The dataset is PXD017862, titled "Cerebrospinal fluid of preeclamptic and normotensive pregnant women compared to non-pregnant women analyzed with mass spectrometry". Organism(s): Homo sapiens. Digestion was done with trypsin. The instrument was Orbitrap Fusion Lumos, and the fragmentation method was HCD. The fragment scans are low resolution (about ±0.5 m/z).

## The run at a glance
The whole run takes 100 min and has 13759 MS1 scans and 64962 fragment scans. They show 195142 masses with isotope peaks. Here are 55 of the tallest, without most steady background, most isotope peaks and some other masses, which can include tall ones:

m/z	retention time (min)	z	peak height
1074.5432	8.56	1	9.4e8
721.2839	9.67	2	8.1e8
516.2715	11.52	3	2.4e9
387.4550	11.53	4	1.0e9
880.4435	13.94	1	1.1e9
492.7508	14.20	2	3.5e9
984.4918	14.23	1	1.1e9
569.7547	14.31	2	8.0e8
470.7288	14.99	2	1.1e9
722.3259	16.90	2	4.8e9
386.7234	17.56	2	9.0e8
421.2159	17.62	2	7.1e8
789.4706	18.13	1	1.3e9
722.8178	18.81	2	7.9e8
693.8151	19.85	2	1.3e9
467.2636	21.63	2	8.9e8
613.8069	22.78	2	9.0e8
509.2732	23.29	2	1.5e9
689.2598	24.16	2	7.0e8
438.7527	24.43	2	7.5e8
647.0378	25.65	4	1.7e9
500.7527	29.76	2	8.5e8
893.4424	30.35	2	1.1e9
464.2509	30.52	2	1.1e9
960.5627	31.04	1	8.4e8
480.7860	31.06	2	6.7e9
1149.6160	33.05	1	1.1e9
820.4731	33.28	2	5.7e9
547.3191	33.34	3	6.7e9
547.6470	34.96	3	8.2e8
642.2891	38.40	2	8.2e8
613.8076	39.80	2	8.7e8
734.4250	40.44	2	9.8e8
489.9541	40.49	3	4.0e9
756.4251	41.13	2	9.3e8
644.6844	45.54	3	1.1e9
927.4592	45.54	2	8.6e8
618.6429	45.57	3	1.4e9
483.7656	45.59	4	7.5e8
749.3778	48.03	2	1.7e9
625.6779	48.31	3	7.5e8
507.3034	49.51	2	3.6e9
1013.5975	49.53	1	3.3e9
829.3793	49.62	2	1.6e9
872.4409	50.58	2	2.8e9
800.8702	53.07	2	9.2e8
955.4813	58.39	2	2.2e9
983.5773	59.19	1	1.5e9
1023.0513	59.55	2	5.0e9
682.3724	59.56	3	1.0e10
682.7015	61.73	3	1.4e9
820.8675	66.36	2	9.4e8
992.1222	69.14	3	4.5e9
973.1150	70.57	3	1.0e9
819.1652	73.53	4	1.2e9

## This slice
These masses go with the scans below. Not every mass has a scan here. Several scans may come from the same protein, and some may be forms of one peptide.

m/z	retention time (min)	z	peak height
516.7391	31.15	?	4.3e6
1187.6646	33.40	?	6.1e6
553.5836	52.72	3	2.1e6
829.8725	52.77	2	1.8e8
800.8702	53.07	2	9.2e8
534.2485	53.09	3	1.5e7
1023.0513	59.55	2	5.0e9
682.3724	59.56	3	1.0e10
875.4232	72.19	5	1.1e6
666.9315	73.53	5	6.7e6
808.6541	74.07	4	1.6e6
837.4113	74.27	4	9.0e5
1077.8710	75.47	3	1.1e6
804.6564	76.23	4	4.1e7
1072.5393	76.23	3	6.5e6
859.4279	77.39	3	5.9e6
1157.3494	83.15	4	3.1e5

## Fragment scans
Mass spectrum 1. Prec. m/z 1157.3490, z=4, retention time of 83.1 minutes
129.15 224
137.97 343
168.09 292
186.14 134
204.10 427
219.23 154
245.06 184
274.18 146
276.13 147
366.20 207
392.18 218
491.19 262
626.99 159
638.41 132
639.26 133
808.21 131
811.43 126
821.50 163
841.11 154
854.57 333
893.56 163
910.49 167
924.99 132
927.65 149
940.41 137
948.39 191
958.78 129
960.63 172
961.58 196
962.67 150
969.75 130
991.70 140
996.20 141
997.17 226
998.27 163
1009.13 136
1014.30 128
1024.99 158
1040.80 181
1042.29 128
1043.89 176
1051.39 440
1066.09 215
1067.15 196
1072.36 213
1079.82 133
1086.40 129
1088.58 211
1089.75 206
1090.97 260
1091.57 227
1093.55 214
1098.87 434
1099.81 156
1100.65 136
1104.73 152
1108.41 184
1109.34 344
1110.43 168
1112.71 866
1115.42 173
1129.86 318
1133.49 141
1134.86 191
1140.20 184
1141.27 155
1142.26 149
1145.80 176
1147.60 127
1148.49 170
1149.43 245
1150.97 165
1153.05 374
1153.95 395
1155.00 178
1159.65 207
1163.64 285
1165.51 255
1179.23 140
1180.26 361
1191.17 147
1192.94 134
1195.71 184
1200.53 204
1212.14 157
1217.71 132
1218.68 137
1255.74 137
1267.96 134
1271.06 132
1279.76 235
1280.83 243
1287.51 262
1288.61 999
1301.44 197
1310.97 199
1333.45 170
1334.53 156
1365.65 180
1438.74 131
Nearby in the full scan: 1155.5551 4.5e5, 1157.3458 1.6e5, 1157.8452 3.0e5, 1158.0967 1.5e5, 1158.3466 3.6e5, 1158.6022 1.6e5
Fragment annotation: y2 274.18 | y2++ 137.97 | y8 961.58 | y10++ 626.99 | y12 1438.74 | y27+++ 1098.87 | b4 491.19 | b5 638.41 | b15++ 893.56 | b17++ 1014.30 | b21++ 1279.76 | a2 219.23 | p-H2O++++ 1153.05 | y8 iso1 962.67
Suggested sequence: VFDEFKPLVEEPQNLIKQNC(cam)ELFEQLGEYKFQ(deam)NALLVR
Reliability: 40%
Next best: VFDEFKPLVEEPQNLIKQNC(cam)ELFEQLGEYKFQNALLVR picked at isotope +1 25%; VFDEFKPLVEEPQNLIKQNC(cam)ELFEQLGEYKFQN(deam)ALLVR 20%; another sequence or form 15%

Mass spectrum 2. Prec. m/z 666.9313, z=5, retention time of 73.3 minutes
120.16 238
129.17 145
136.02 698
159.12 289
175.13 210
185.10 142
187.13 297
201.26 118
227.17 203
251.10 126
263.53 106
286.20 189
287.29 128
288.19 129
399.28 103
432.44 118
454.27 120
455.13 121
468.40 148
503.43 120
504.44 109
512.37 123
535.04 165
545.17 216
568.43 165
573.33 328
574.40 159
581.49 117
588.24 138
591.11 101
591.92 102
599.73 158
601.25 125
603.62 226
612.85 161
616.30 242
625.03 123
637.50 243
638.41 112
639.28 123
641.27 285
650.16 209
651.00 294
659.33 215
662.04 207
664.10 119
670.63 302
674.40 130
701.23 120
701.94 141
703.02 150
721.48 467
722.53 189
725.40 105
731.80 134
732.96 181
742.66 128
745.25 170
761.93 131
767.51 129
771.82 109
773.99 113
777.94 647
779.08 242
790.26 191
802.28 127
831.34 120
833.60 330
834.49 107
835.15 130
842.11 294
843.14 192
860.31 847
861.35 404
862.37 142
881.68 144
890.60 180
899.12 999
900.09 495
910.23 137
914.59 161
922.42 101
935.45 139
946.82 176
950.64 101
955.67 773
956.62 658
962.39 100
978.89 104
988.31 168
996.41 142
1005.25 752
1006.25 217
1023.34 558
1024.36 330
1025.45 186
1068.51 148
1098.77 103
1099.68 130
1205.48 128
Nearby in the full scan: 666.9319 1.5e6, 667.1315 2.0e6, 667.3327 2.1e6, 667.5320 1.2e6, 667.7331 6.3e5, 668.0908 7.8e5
Fragment annotation: y1 175.13 | y5 573.33 | y6 674.40 | y7 802.28 | y9 1068.51 | y14++ 842.11 | y15++ 899.12 | y16++ 955.67 | y17++ 1005.25 | y17+++ 670.63 | b2 288.19 | b4 545.17 | b5 616.30 | b6 745.25 | b7 860.31 | b8 1023.34 | b8++ 512.37 | b11++ 662.04 | b10-H2O 1205.48 | a1 129.17 | Y immonium 136.02 | y5 iso1 574.40 | b7 iso1 861.35 | b8 iso1 1024.36
Suggested sequence: RMPC(cam)AEDYLSVVLNQ(deam)LC(cam)VLHEKTPVSDR
Reliability: 25%
Next best: RMPC(cam)AEDYLSVVLN(deam)QLC(cam)VLHEKTPVSDR 10%; another sequence or form 65%

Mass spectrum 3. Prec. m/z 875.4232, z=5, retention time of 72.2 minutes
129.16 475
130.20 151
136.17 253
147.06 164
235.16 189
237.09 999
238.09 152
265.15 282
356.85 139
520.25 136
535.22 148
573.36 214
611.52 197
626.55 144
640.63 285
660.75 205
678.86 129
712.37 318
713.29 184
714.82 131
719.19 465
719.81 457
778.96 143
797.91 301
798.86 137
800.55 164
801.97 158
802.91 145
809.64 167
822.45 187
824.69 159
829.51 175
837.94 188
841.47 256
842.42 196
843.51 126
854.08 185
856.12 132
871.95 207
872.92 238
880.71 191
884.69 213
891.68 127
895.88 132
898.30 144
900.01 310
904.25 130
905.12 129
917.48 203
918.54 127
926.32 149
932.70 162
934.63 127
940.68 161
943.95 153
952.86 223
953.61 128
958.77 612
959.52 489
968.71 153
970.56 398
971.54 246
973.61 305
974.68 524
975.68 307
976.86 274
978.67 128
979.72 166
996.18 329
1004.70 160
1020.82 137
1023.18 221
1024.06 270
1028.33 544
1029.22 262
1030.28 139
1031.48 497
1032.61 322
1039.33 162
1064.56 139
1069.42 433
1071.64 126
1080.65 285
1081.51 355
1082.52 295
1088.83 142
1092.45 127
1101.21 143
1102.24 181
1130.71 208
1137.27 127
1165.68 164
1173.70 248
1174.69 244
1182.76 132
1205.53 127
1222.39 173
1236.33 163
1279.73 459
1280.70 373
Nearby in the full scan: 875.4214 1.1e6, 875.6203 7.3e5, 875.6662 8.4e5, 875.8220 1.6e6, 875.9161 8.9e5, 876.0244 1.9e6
Fragment annotation: y1 147.06 | y6 712.37 | y6++ 356.85 | y7 841.47 | y8 970.56 | y10 1182.76 | y11 1279.73 | y15++ 900.01 | y16++ 973.61 | y17++ 1023.18 | y24+++ 958.77 | b2 265.15 | b20++ 1101.21 | y1-H2O 129.16 | a2 237.09 | b9++ or y9++ 535.22 | y9 or b9 1069.42 | p-H2O^5 871.95 | Y immonium 136.17 | y6 iso1 713.29 | y8 iso1 971.54 | y11 iso1 1280.70
Suggested sequence: TYETTLEKCCAAADPHECYAKVFDEFKPLVEEPQNLIK
Reliability: 99%

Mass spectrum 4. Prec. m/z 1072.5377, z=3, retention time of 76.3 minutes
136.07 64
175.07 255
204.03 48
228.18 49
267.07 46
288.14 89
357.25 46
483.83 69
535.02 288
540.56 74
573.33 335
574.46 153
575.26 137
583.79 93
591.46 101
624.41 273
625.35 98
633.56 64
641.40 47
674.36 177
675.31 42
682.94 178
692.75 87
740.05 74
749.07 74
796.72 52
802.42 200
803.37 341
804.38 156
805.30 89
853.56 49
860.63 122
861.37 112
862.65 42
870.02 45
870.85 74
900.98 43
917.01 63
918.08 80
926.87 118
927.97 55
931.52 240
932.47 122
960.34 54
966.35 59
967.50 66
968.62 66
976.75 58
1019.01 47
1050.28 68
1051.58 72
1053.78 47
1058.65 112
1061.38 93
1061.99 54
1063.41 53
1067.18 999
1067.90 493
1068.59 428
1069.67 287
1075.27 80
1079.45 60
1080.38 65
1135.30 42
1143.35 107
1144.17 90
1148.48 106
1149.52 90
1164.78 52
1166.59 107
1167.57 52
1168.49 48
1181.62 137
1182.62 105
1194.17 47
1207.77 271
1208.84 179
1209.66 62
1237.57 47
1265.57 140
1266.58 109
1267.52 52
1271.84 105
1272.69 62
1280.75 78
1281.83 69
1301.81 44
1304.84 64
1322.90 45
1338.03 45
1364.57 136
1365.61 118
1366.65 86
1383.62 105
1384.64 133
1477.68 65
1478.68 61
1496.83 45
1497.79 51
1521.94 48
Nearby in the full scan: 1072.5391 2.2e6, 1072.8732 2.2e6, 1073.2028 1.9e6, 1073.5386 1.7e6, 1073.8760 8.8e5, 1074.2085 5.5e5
Fragment annotation: y1 175.07 | y5 573.33 | y6 674.36 | y7 802.42 | y8 931.52 | y9 1068.59 | y9++ 535.02 | y10 1181.62 | y10++ 591.46 | y11 1280.75 | y12 1383.62 | y13 1496.83 | y13++ 749.07 | y15++ 870.02 | y16++ 926.87 | b2 288.14 | b7 803.37 | b8 966.35 | b8++ 483.83 | b9 1079.45 | b10 1166.59 | b10++ 583.79 | b11 1265.57 | b12++ 682.94 | b13 1477.68 | b15++ 860.63 | b16++ 917.01 | b17++ 968.62 | b20++ 1143.35 | b21++ 1207.77 | b22++ 1271.84 | b9-H2O 1061.38 | b10-H2O 1148.48 | a3 357.25 | a11 1237.57 | b12 or y24++ 1364.57 | Y immonium 136.07 | y5 iso1 574.46 | y6 iso1 675.31 | b7 iso1 804.38 | y8 iso1 932.47 | y9 iso1 1069.67 | b10 iso1 1167.57 | y10 iso1 1182.62 | b11 iso1 1266.58 | y11 iso1 1281.83 | b13 iso1 1478.68 | y13 iso1 1497.79
Suggested sequence: RMPCAEDYLSVVLNQLCVLHEKTPVSDR
Reliability: 99%

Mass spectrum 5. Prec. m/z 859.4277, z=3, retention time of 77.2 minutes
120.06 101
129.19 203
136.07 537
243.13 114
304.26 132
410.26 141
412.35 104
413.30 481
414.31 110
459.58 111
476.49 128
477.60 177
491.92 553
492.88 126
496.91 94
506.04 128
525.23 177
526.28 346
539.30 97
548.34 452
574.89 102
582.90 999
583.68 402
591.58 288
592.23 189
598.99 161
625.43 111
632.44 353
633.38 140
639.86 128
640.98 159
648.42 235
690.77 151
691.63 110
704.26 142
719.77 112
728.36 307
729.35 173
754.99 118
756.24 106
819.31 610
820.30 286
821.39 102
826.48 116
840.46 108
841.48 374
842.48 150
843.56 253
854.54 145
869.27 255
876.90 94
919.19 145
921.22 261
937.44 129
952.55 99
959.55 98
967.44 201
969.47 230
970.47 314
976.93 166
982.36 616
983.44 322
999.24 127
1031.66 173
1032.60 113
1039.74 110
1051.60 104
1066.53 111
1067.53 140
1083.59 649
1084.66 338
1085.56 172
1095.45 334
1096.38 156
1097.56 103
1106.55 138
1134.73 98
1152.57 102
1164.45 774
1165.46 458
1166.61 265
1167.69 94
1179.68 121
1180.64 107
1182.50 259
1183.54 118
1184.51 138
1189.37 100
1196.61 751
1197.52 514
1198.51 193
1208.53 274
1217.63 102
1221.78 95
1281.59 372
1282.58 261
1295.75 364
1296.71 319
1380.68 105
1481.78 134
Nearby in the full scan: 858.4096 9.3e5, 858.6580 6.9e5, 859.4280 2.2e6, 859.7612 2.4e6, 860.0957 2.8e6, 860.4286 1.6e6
Fragment annotation: y3 413.30 | y4 526.28 | y5 625.43 | y6 728.36 | y7 841.48 | y8 969.47 | y9 1083.59 | y10 1196.61 | y10++ 598.99 | y11 1295.75 | y11++ 648.42 | y13 1481.78 | b6 704.26 | b7 819.31 | b7++ 410.26 | b8 982.36 | b8++ 491.92 | b9 1095.45 | b9++ 548.34 | b10 1182.50 | b11 1281.59 | b12 1380.68 | b12++ 690.77 | b17++ 976.93 | y9-NH3 1066.53 | b10-H2O 1164.45 | b11-H2O++ 632.44 | b17-H2O++ 967.44 | a1 or y1-H2O 129.19 | Y immonium 136.07 | y3 iso1 414.31 | y6 iso1 729.35 | b7 iso1 820.30 | y7 iso1 842.48 | b8 iso1 983.44 | y9 iso1 1084.66 | b9 iso1 1096.38 | b10-H2O iso1 1165.46 | b10 iso1 1183.54 | y10 iso1 1197.52 | b11 iso1 1282.58 | y11 iso1 1296.71
Suggested sequence: RM(ox)PCAEDYLSVVLNQLCVLHEK
Reliability: 95%

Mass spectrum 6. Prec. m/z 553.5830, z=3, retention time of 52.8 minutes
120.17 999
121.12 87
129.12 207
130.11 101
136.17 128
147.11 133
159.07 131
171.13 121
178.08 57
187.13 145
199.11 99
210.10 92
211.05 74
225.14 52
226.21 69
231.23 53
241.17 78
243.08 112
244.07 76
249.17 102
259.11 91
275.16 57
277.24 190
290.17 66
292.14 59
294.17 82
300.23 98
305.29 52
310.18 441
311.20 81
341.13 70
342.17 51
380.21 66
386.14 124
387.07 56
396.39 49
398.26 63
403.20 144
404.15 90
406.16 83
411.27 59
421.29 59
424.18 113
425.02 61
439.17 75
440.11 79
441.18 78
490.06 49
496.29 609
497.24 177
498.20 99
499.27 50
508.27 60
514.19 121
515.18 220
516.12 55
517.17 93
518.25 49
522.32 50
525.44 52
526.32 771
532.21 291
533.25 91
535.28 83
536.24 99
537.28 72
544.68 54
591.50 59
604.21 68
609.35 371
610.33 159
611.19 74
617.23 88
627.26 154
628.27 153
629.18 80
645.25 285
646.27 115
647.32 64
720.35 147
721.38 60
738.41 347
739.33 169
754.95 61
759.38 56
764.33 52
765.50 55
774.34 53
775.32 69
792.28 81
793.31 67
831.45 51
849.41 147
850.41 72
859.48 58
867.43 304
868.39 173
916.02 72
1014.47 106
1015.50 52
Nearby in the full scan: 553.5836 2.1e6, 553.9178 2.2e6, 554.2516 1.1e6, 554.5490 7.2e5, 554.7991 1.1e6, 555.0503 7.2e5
Fragment annotation: y1 147.11 | y2 310.18 | y3 439.17 | y4 496.29 | y5 609.35 | y6 738.41 | y7 867.43 | y8 1014.47 | b2 243.08 | b3 403.20 | b4 532.21 | b5 645.25 | b6 792.28 | y1-H2O 129.12 | y2-H2O 292.14 | y3-H2O 421.29 | y6-H2O 720.35 | y7-H2O 849.41 | b2-H2O 225.14 | b3-NH3 386.14 | b4-H2O 514.19 | b4-NH3 515.18 | b5-H2O 627.26 | b6-H2O 774.34 | F immonium 120.17 | Y immonium 136.17 | y4 iso1 497.24 | b4-NH3 iso1 516.12 | b4 iso1 533.25 | y5 iso1 610.33 | b5 iso1 646.27 | y6 iso1 739.33 | y7 iso1 868.39 | y8 iso1 1015.50
Suggested sequence: QNC(cam)ELFEQ(deam)LGEYK
Reliability: 95%

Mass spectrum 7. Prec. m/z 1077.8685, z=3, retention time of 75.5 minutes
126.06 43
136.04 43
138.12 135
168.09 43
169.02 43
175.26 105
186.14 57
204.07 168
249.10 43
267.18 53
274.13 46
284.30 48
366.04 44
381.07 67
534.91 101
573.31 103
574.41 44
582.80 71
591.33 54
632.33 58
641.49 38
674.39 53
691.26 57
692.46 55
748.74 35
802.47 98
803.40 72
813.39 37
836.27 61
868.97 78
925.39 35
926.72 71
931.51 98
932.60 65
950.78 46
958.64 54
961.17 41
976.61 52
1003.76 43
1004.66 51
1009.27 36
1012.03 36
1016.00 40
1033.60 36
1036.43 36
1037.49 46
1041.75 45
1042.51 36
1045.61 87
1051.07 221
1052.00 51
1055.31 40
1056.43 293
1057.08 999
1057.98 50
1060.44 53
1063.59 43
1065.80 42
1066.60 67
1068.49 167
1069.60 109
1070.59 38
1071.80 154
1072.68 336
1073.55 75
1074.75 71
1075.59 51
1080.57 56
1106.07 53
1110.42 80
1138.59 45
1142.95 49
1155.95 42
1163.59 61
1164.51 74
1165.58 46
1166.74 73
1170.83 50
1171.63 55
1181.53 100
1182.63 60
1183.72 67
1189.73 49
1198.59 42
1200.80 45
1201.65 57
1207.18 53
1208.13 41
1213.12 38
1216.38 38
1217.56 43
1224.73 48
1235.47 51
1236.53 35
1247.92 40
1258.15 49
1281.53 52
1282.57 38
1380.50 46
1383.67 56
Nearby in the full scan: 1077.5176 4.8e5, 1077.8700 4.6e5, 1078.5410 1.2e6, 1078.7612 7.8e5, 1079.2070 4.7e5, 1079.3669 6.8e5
Relative to scan 4, this peptide measures about 15.99 Da heavier. Shared peaks include that scan's y5, y6, y7, y8, y9, y9++, y10 and y12. Shifted by that mass: that scan's b11 to 1281.53.
Fragment annotation: y1 175.26 | y5 573.31 | y6 674.39 | y7 802.47 | y8 931.51 | y9 1068.49 | y9++ 534.91 | y10 1181.53 | y12 1383.67 | b11 1281.53 | y10-H2O 1163.59 | b10-H2O 1164.51 | p-H2O+++ 1071.80 | p-NH3+++ 1072.68 | Y immonium 136.04 | y5 iso1 574.41 | y8 iso1 932.60 | y9 iso1 1069.60 | b10-H2O iso1 1165.58 | b11 iso1 1282.57
Suggested sequence: RM(ox)PCAEDYLSVVLNQLCVLHEKTPVSDR
Reliability: 75%
Next best: RMP(ox)CAEDYLSVVLNQLCVLHEKTPVSDR 20%

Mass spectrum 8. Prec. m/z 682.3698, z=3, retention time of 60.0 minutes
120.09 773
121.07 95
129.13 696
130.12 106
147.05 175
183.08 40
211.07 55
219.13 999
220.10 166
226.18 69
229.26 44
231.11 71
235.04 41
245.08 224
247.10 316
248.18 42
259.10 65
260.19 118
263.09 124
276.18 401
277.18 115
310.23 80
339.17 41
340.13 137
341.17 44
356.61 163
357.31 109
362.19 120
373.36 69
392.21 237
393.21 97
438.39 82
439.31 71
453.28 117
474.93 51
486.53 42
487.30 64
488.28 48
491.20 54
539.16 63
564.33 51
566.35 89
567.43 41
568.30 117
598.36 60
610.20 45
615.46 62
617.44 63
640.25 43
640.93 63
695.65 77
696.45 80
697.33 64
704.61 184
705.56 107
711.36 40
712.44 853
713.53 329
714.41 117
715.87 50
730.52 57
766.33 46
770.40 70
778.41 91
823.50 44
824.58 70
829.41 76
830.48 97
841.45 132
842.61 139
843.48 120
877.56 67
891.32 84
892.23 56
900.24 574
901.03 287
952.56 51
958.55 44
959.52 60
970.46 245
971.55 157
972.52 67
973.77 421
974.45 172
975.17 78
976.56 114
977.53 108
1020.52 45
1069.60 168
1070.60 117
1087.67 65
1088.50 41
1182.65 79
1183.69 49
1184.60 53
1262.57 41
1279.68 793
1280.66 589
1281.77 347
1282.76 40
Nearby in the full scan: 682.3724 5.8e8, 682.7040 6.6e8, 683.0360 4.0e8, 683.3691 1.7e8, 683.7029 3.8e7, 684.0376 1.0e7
Relative to scan 3, this peptide measures about 2327.99 Da lighter. Recurring here: scan 3's y6, y6++, y7, y8, y10, y11, y15++ and y16++.
Fragment annotation: y1 147.05 | y2 260.19 | y3 373.36 | y4 487.30 | y5 615.46 | y6 712.44 | y6++ 356.61 | y7 841.45 | y8 970.46 | y9 1069.60 | y10 1182.65 | y11 1279.68 | y11++ 640.25 | y12++ 704.61 | y13++ 778.41 | y14++ 842.61 | y15++ 900.24 | y16++ 973.77 | b2 247.10 | b3 362.19 | b4 491.20 | b6 766.33 | b8 976.56 | b12++ 715.87 | y1-H2O 129.13 | y5-NH3 598.36 | y7-H2O 823.50 | a2 219.13 | F immonium 120.09 | y6 iso1 713.53 | y8 iso1 971.55 | y9 iso1 1070.60 | y10 iso1 1183.69 | y11 iso1 1280.66
Suggested sequence: VFDEFKPLVEEPQNLIK
Reliability: 99%

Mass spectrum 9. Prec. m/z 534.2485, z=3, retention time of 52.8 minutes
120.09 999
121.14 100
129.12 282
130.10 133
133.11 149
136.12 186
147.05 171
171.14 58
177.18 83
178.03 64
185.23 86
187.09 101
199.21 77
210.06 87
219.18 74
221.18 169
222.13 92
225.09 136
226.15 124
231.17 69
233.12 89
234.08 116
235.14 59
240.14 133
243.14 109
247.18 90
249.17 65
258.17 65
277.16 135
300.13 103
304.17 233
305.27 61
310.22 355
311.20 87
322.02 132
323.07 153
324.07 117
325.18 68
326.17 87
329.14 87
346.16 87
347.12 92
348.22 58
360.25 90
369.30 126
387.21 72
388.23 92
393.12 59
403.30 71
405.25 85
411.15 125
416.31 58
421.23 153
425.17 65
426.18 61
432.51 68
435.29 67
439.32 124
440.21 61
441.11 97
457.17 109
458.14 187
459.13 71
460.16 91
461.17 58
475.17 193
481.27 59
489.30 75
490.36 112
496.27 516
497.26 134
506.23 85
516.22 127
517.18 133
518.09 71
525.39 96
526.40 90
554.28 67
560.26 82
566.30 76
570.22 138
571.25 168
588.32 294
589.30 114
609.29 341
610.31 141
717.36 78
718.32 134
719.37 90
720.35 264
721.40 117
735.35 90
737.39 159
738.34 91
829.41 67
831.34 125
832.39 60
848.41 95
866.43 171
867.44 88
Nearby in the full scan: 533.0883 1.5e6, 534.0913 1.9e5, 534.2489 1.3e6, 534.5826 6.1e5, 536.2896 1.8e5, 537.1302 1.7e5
Compared with scan 6, the neutral mass is about 58.00 Da lighter. Recurring here: scan 6's b2, y1, y2, y3, y4 and y5.
Fragment annotation: y1 147.05 | y2 310.22 | y3 439.32 | y4 496.27 | y5 609.29 | y6 737.39 | y6++ 369.30 | y7 866.43 | b2 243.14 | b3 346.16 | b4 475.17 | b5 588.32 | b6 735.35 | y1-H2O 129.12 | y3-H2O 421.23 | b2-H2O 225.09 | b3-NH3 329.14 | b4-H2O 457.17 | b4-NH3 458.14 | b5-H2O 570.22 | b5-NH3 571.25 | b6-H2O 717.36 | a5 560.26 | F immonium 120.09 | Y immonium 136.12 | b4-NH3 iso1 459.13 | y4 iso1 497.26 | b5 iso1 589.30 | y5 iso1 610.31 | y6 iso1 738.34 | y7 iso1 867.44
Suggested sequence: QNCELFEQLGEYK
Reliability: 99%

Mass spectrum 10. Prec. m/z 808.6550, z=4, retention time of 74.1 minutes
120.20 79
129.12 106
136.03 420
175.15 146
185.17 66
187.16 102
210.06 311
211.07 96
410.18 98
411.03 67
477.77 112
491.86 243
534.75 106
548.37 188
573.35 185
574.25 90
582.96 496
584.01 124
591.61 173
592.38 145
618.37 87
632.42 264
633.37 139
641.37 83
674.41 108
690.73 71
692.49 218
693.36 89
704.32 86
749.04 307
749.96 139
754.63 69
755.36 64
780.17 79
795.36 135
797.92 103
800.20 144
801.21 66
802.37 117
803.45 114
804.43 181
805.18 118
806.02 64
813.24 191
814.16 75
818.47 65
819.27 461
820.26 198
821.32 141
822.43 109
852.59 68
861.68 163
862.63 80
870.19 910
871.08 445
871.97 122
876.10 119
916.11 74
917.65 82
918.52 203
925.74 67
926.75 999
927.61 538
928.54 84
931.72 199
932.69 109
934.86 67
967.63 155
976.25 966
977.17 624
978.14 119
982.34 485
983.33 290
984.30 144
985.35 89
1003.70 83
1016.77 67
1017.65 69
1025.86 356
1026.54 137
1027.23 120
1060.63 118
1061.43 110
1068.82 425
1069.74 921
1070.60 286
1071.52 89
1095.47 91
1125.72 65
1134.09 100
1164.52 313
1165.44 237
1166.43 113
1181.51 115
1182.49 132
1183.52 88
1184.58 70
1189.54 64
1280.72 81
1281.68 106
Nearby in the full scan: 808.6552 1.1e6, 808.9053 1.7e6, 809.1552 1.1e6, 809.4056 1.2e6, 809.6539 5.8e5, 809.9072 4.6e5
Compared with scan 4, this peptide measures about 16.00 Da heavier. The peaks in common include scan 4's y5, y6, y8, y9, y11, y13++, y15++ and y16++. Shifted by that mass, divided by the ion's charge: scan 4's b7 to 819.27, b8 to 982.34, b8++ to 491.86, b9 to 1095.47, b10 to 1182.49.
Fragment annotation: y1 175.15 | y5 573.35 | y6 674.41 | y8 931.72 | y9 1068.82 | y11 1280.72 | y12++ 692.49 | y13++ 749.04 | y14++ 813.24 | y15++ 870.19 | y16++ 926.75 | y16+++ 618.37 | y17++ 976.25 | y18++ 1025.86 | y20++ 1125.72 | b6 704.32 | b7 819.27 | b7++ 410.18 | b8 982.34 | b8++ 491.86 | b9 1095.47 | b9++ 548.37 | b10 1182.49 | b11 1281.68 | y18-H2O++ 1016.77 | b10-H2O 1164.52 | b16-H2O++ 916.11 | a1 129.12 | y7 or b7-NH3 802.37 | Y immonium 136.03 | y5 iso1 574.25 | b7 iso1 820.26 | y8 iso1 932.69 | b8 iso1 983.33 | b10-H2O iso1 1165.44 | b10 iso1 1183.52
Suggested sequence: RM(ox)PCAEDYLSVVLNQLCVLHEKTPVSDR
Reliability: 80%
Next best: RMP(ox)CAEDYLSVVLNQLCVLHEKTPVSDR 20%

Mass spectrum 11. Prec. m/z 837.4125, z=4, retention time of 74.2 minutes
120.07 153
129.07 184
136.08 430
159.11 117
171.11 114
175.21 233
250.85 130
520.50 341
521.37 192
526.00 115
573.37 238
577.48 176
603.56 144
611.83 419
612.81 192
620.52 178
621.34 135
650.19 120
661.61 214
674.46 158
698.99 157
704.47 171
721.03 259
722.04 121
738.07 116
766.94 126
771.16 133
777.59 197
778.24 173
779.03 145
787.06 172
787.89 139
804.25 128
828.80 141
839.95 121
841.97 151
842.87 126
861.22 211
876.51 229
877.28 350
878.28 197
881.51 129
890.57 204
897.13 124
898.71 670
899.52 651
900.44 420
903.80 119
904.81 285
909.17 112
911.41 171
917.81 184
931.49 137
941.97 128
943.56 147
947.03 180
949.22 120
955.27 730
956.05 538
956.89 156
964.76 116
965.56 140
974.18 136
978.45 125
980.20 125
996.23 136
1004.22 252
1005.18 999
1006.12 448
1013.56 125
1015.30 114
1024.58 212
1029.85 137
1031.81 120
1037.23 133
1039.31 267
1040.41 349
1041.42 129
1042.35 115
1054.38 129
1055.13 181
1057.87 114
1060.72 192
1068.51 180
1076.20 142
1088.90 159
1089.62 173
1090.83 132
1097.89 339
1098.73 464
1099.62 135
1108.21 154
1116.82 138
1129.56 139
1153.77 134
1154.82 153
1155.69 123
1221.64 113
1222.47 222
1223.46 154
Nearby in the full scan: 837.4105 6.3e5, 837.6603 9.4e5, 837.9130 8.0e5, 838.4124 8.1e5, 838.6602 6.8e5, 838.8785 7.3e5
Relative to scan 4, this peptide measures about 131.03 Da heavier. Shared peaks include that scan's y1, y5, y6, y8 and y9.
Fragment annotation: y1 175.21 | y5 573.37 | y6 674.46 | y8 931.49 | y9 1068.51 | y14++ 841.97 | y15++ 898.71 | y16++ 955.27 | y17++ 1005.18 | y19++ 1097.89 | y20++ 1154.82 | b7 876.51 | b8++ 520.50 | b10++ 620.52 | Y immonium 136.08
Suggested sequence: RM(ox)PC(cam)AEDYLSVVLNQ(deam)LC(cam)VLHEKTPVSDR
Reliability: 65%
Next best: RMP(ox)C(cam)AEDYLSVVLNQ(deam)LC(cam)VLHEKTPVSDR 15%; RM(ox)PC(cam)AEDYLSVVLN(deam)QLC(cam)VLHEKTPVSDR 10%

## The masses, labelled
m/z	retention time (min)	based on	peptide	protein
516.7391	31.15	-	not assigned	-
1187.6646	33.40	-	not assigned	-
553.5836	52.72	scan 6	QNC(cam)ELFEQ(deam)LGEYK	ALB
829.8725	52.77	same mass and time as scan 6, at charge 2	QNC(cam)ELFEQ(deam)LGEYK	ALB
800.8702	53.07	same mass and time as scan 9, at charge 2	QNCELFEQLGEYK	ALB
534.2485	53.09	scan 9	QNCELFEQLGEYK	ALB
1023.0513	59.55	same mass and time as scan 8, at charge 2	VFDEFKPLVEEPQNLIK	ALB
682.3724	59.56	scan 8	VFDEFKPLVEEPQNLIK	ALB
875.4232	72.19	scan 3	TYETTLEKCCAAADPHECYAKVFDEFKPLVEEPQNLIK	ALB
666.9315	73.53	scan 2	RMPC(cam)AEDYLSVVLNQ(deam)LC(cam)VLHEKTPVSDR (only a guess)	ALB, if the peptide is right
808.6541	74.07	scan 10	RM(ox)PCAEDYLSVVLNQLCVLHEKTPVSDR (site uncertain)	ALB
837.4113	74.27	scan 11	RM(ox)PC(cam)AEDYLSVVLNQ(deam)LC(cam)VLHEKTPVSDR (site uncertain)	ALB
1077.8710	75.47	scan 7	RM(ox)PCAEDYLSVVLNQLCVLHEKTPVSDR (site uncertain)	ALB
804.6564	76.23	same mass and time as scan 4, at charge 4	RMPCAEDYLSVVLNQLCVLHEKTPVSDR	ALB
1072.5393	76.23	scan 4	RMPCAEDYLSVVLNQLCVLHEKTPVSDR	ALB
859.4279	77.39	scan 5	RM(ox)PCAEDYLSVVLNQLCVLHEK	ALB
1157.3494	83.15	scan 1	VFDEFKPLVEEPQNLIKQNC(cam)ELFEQLGEYKFQ(deam)NALLVR (modification uncertain)	ALB

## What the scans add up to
- Scans 1, 3, 4, 5, 6, 7, 8, 9, 10 and 11: 6 peptides of Albumin (ALB, P02768). These scans cover residues 376-434 and 469-496 of its 609 residues. Scan 2 may belong here too.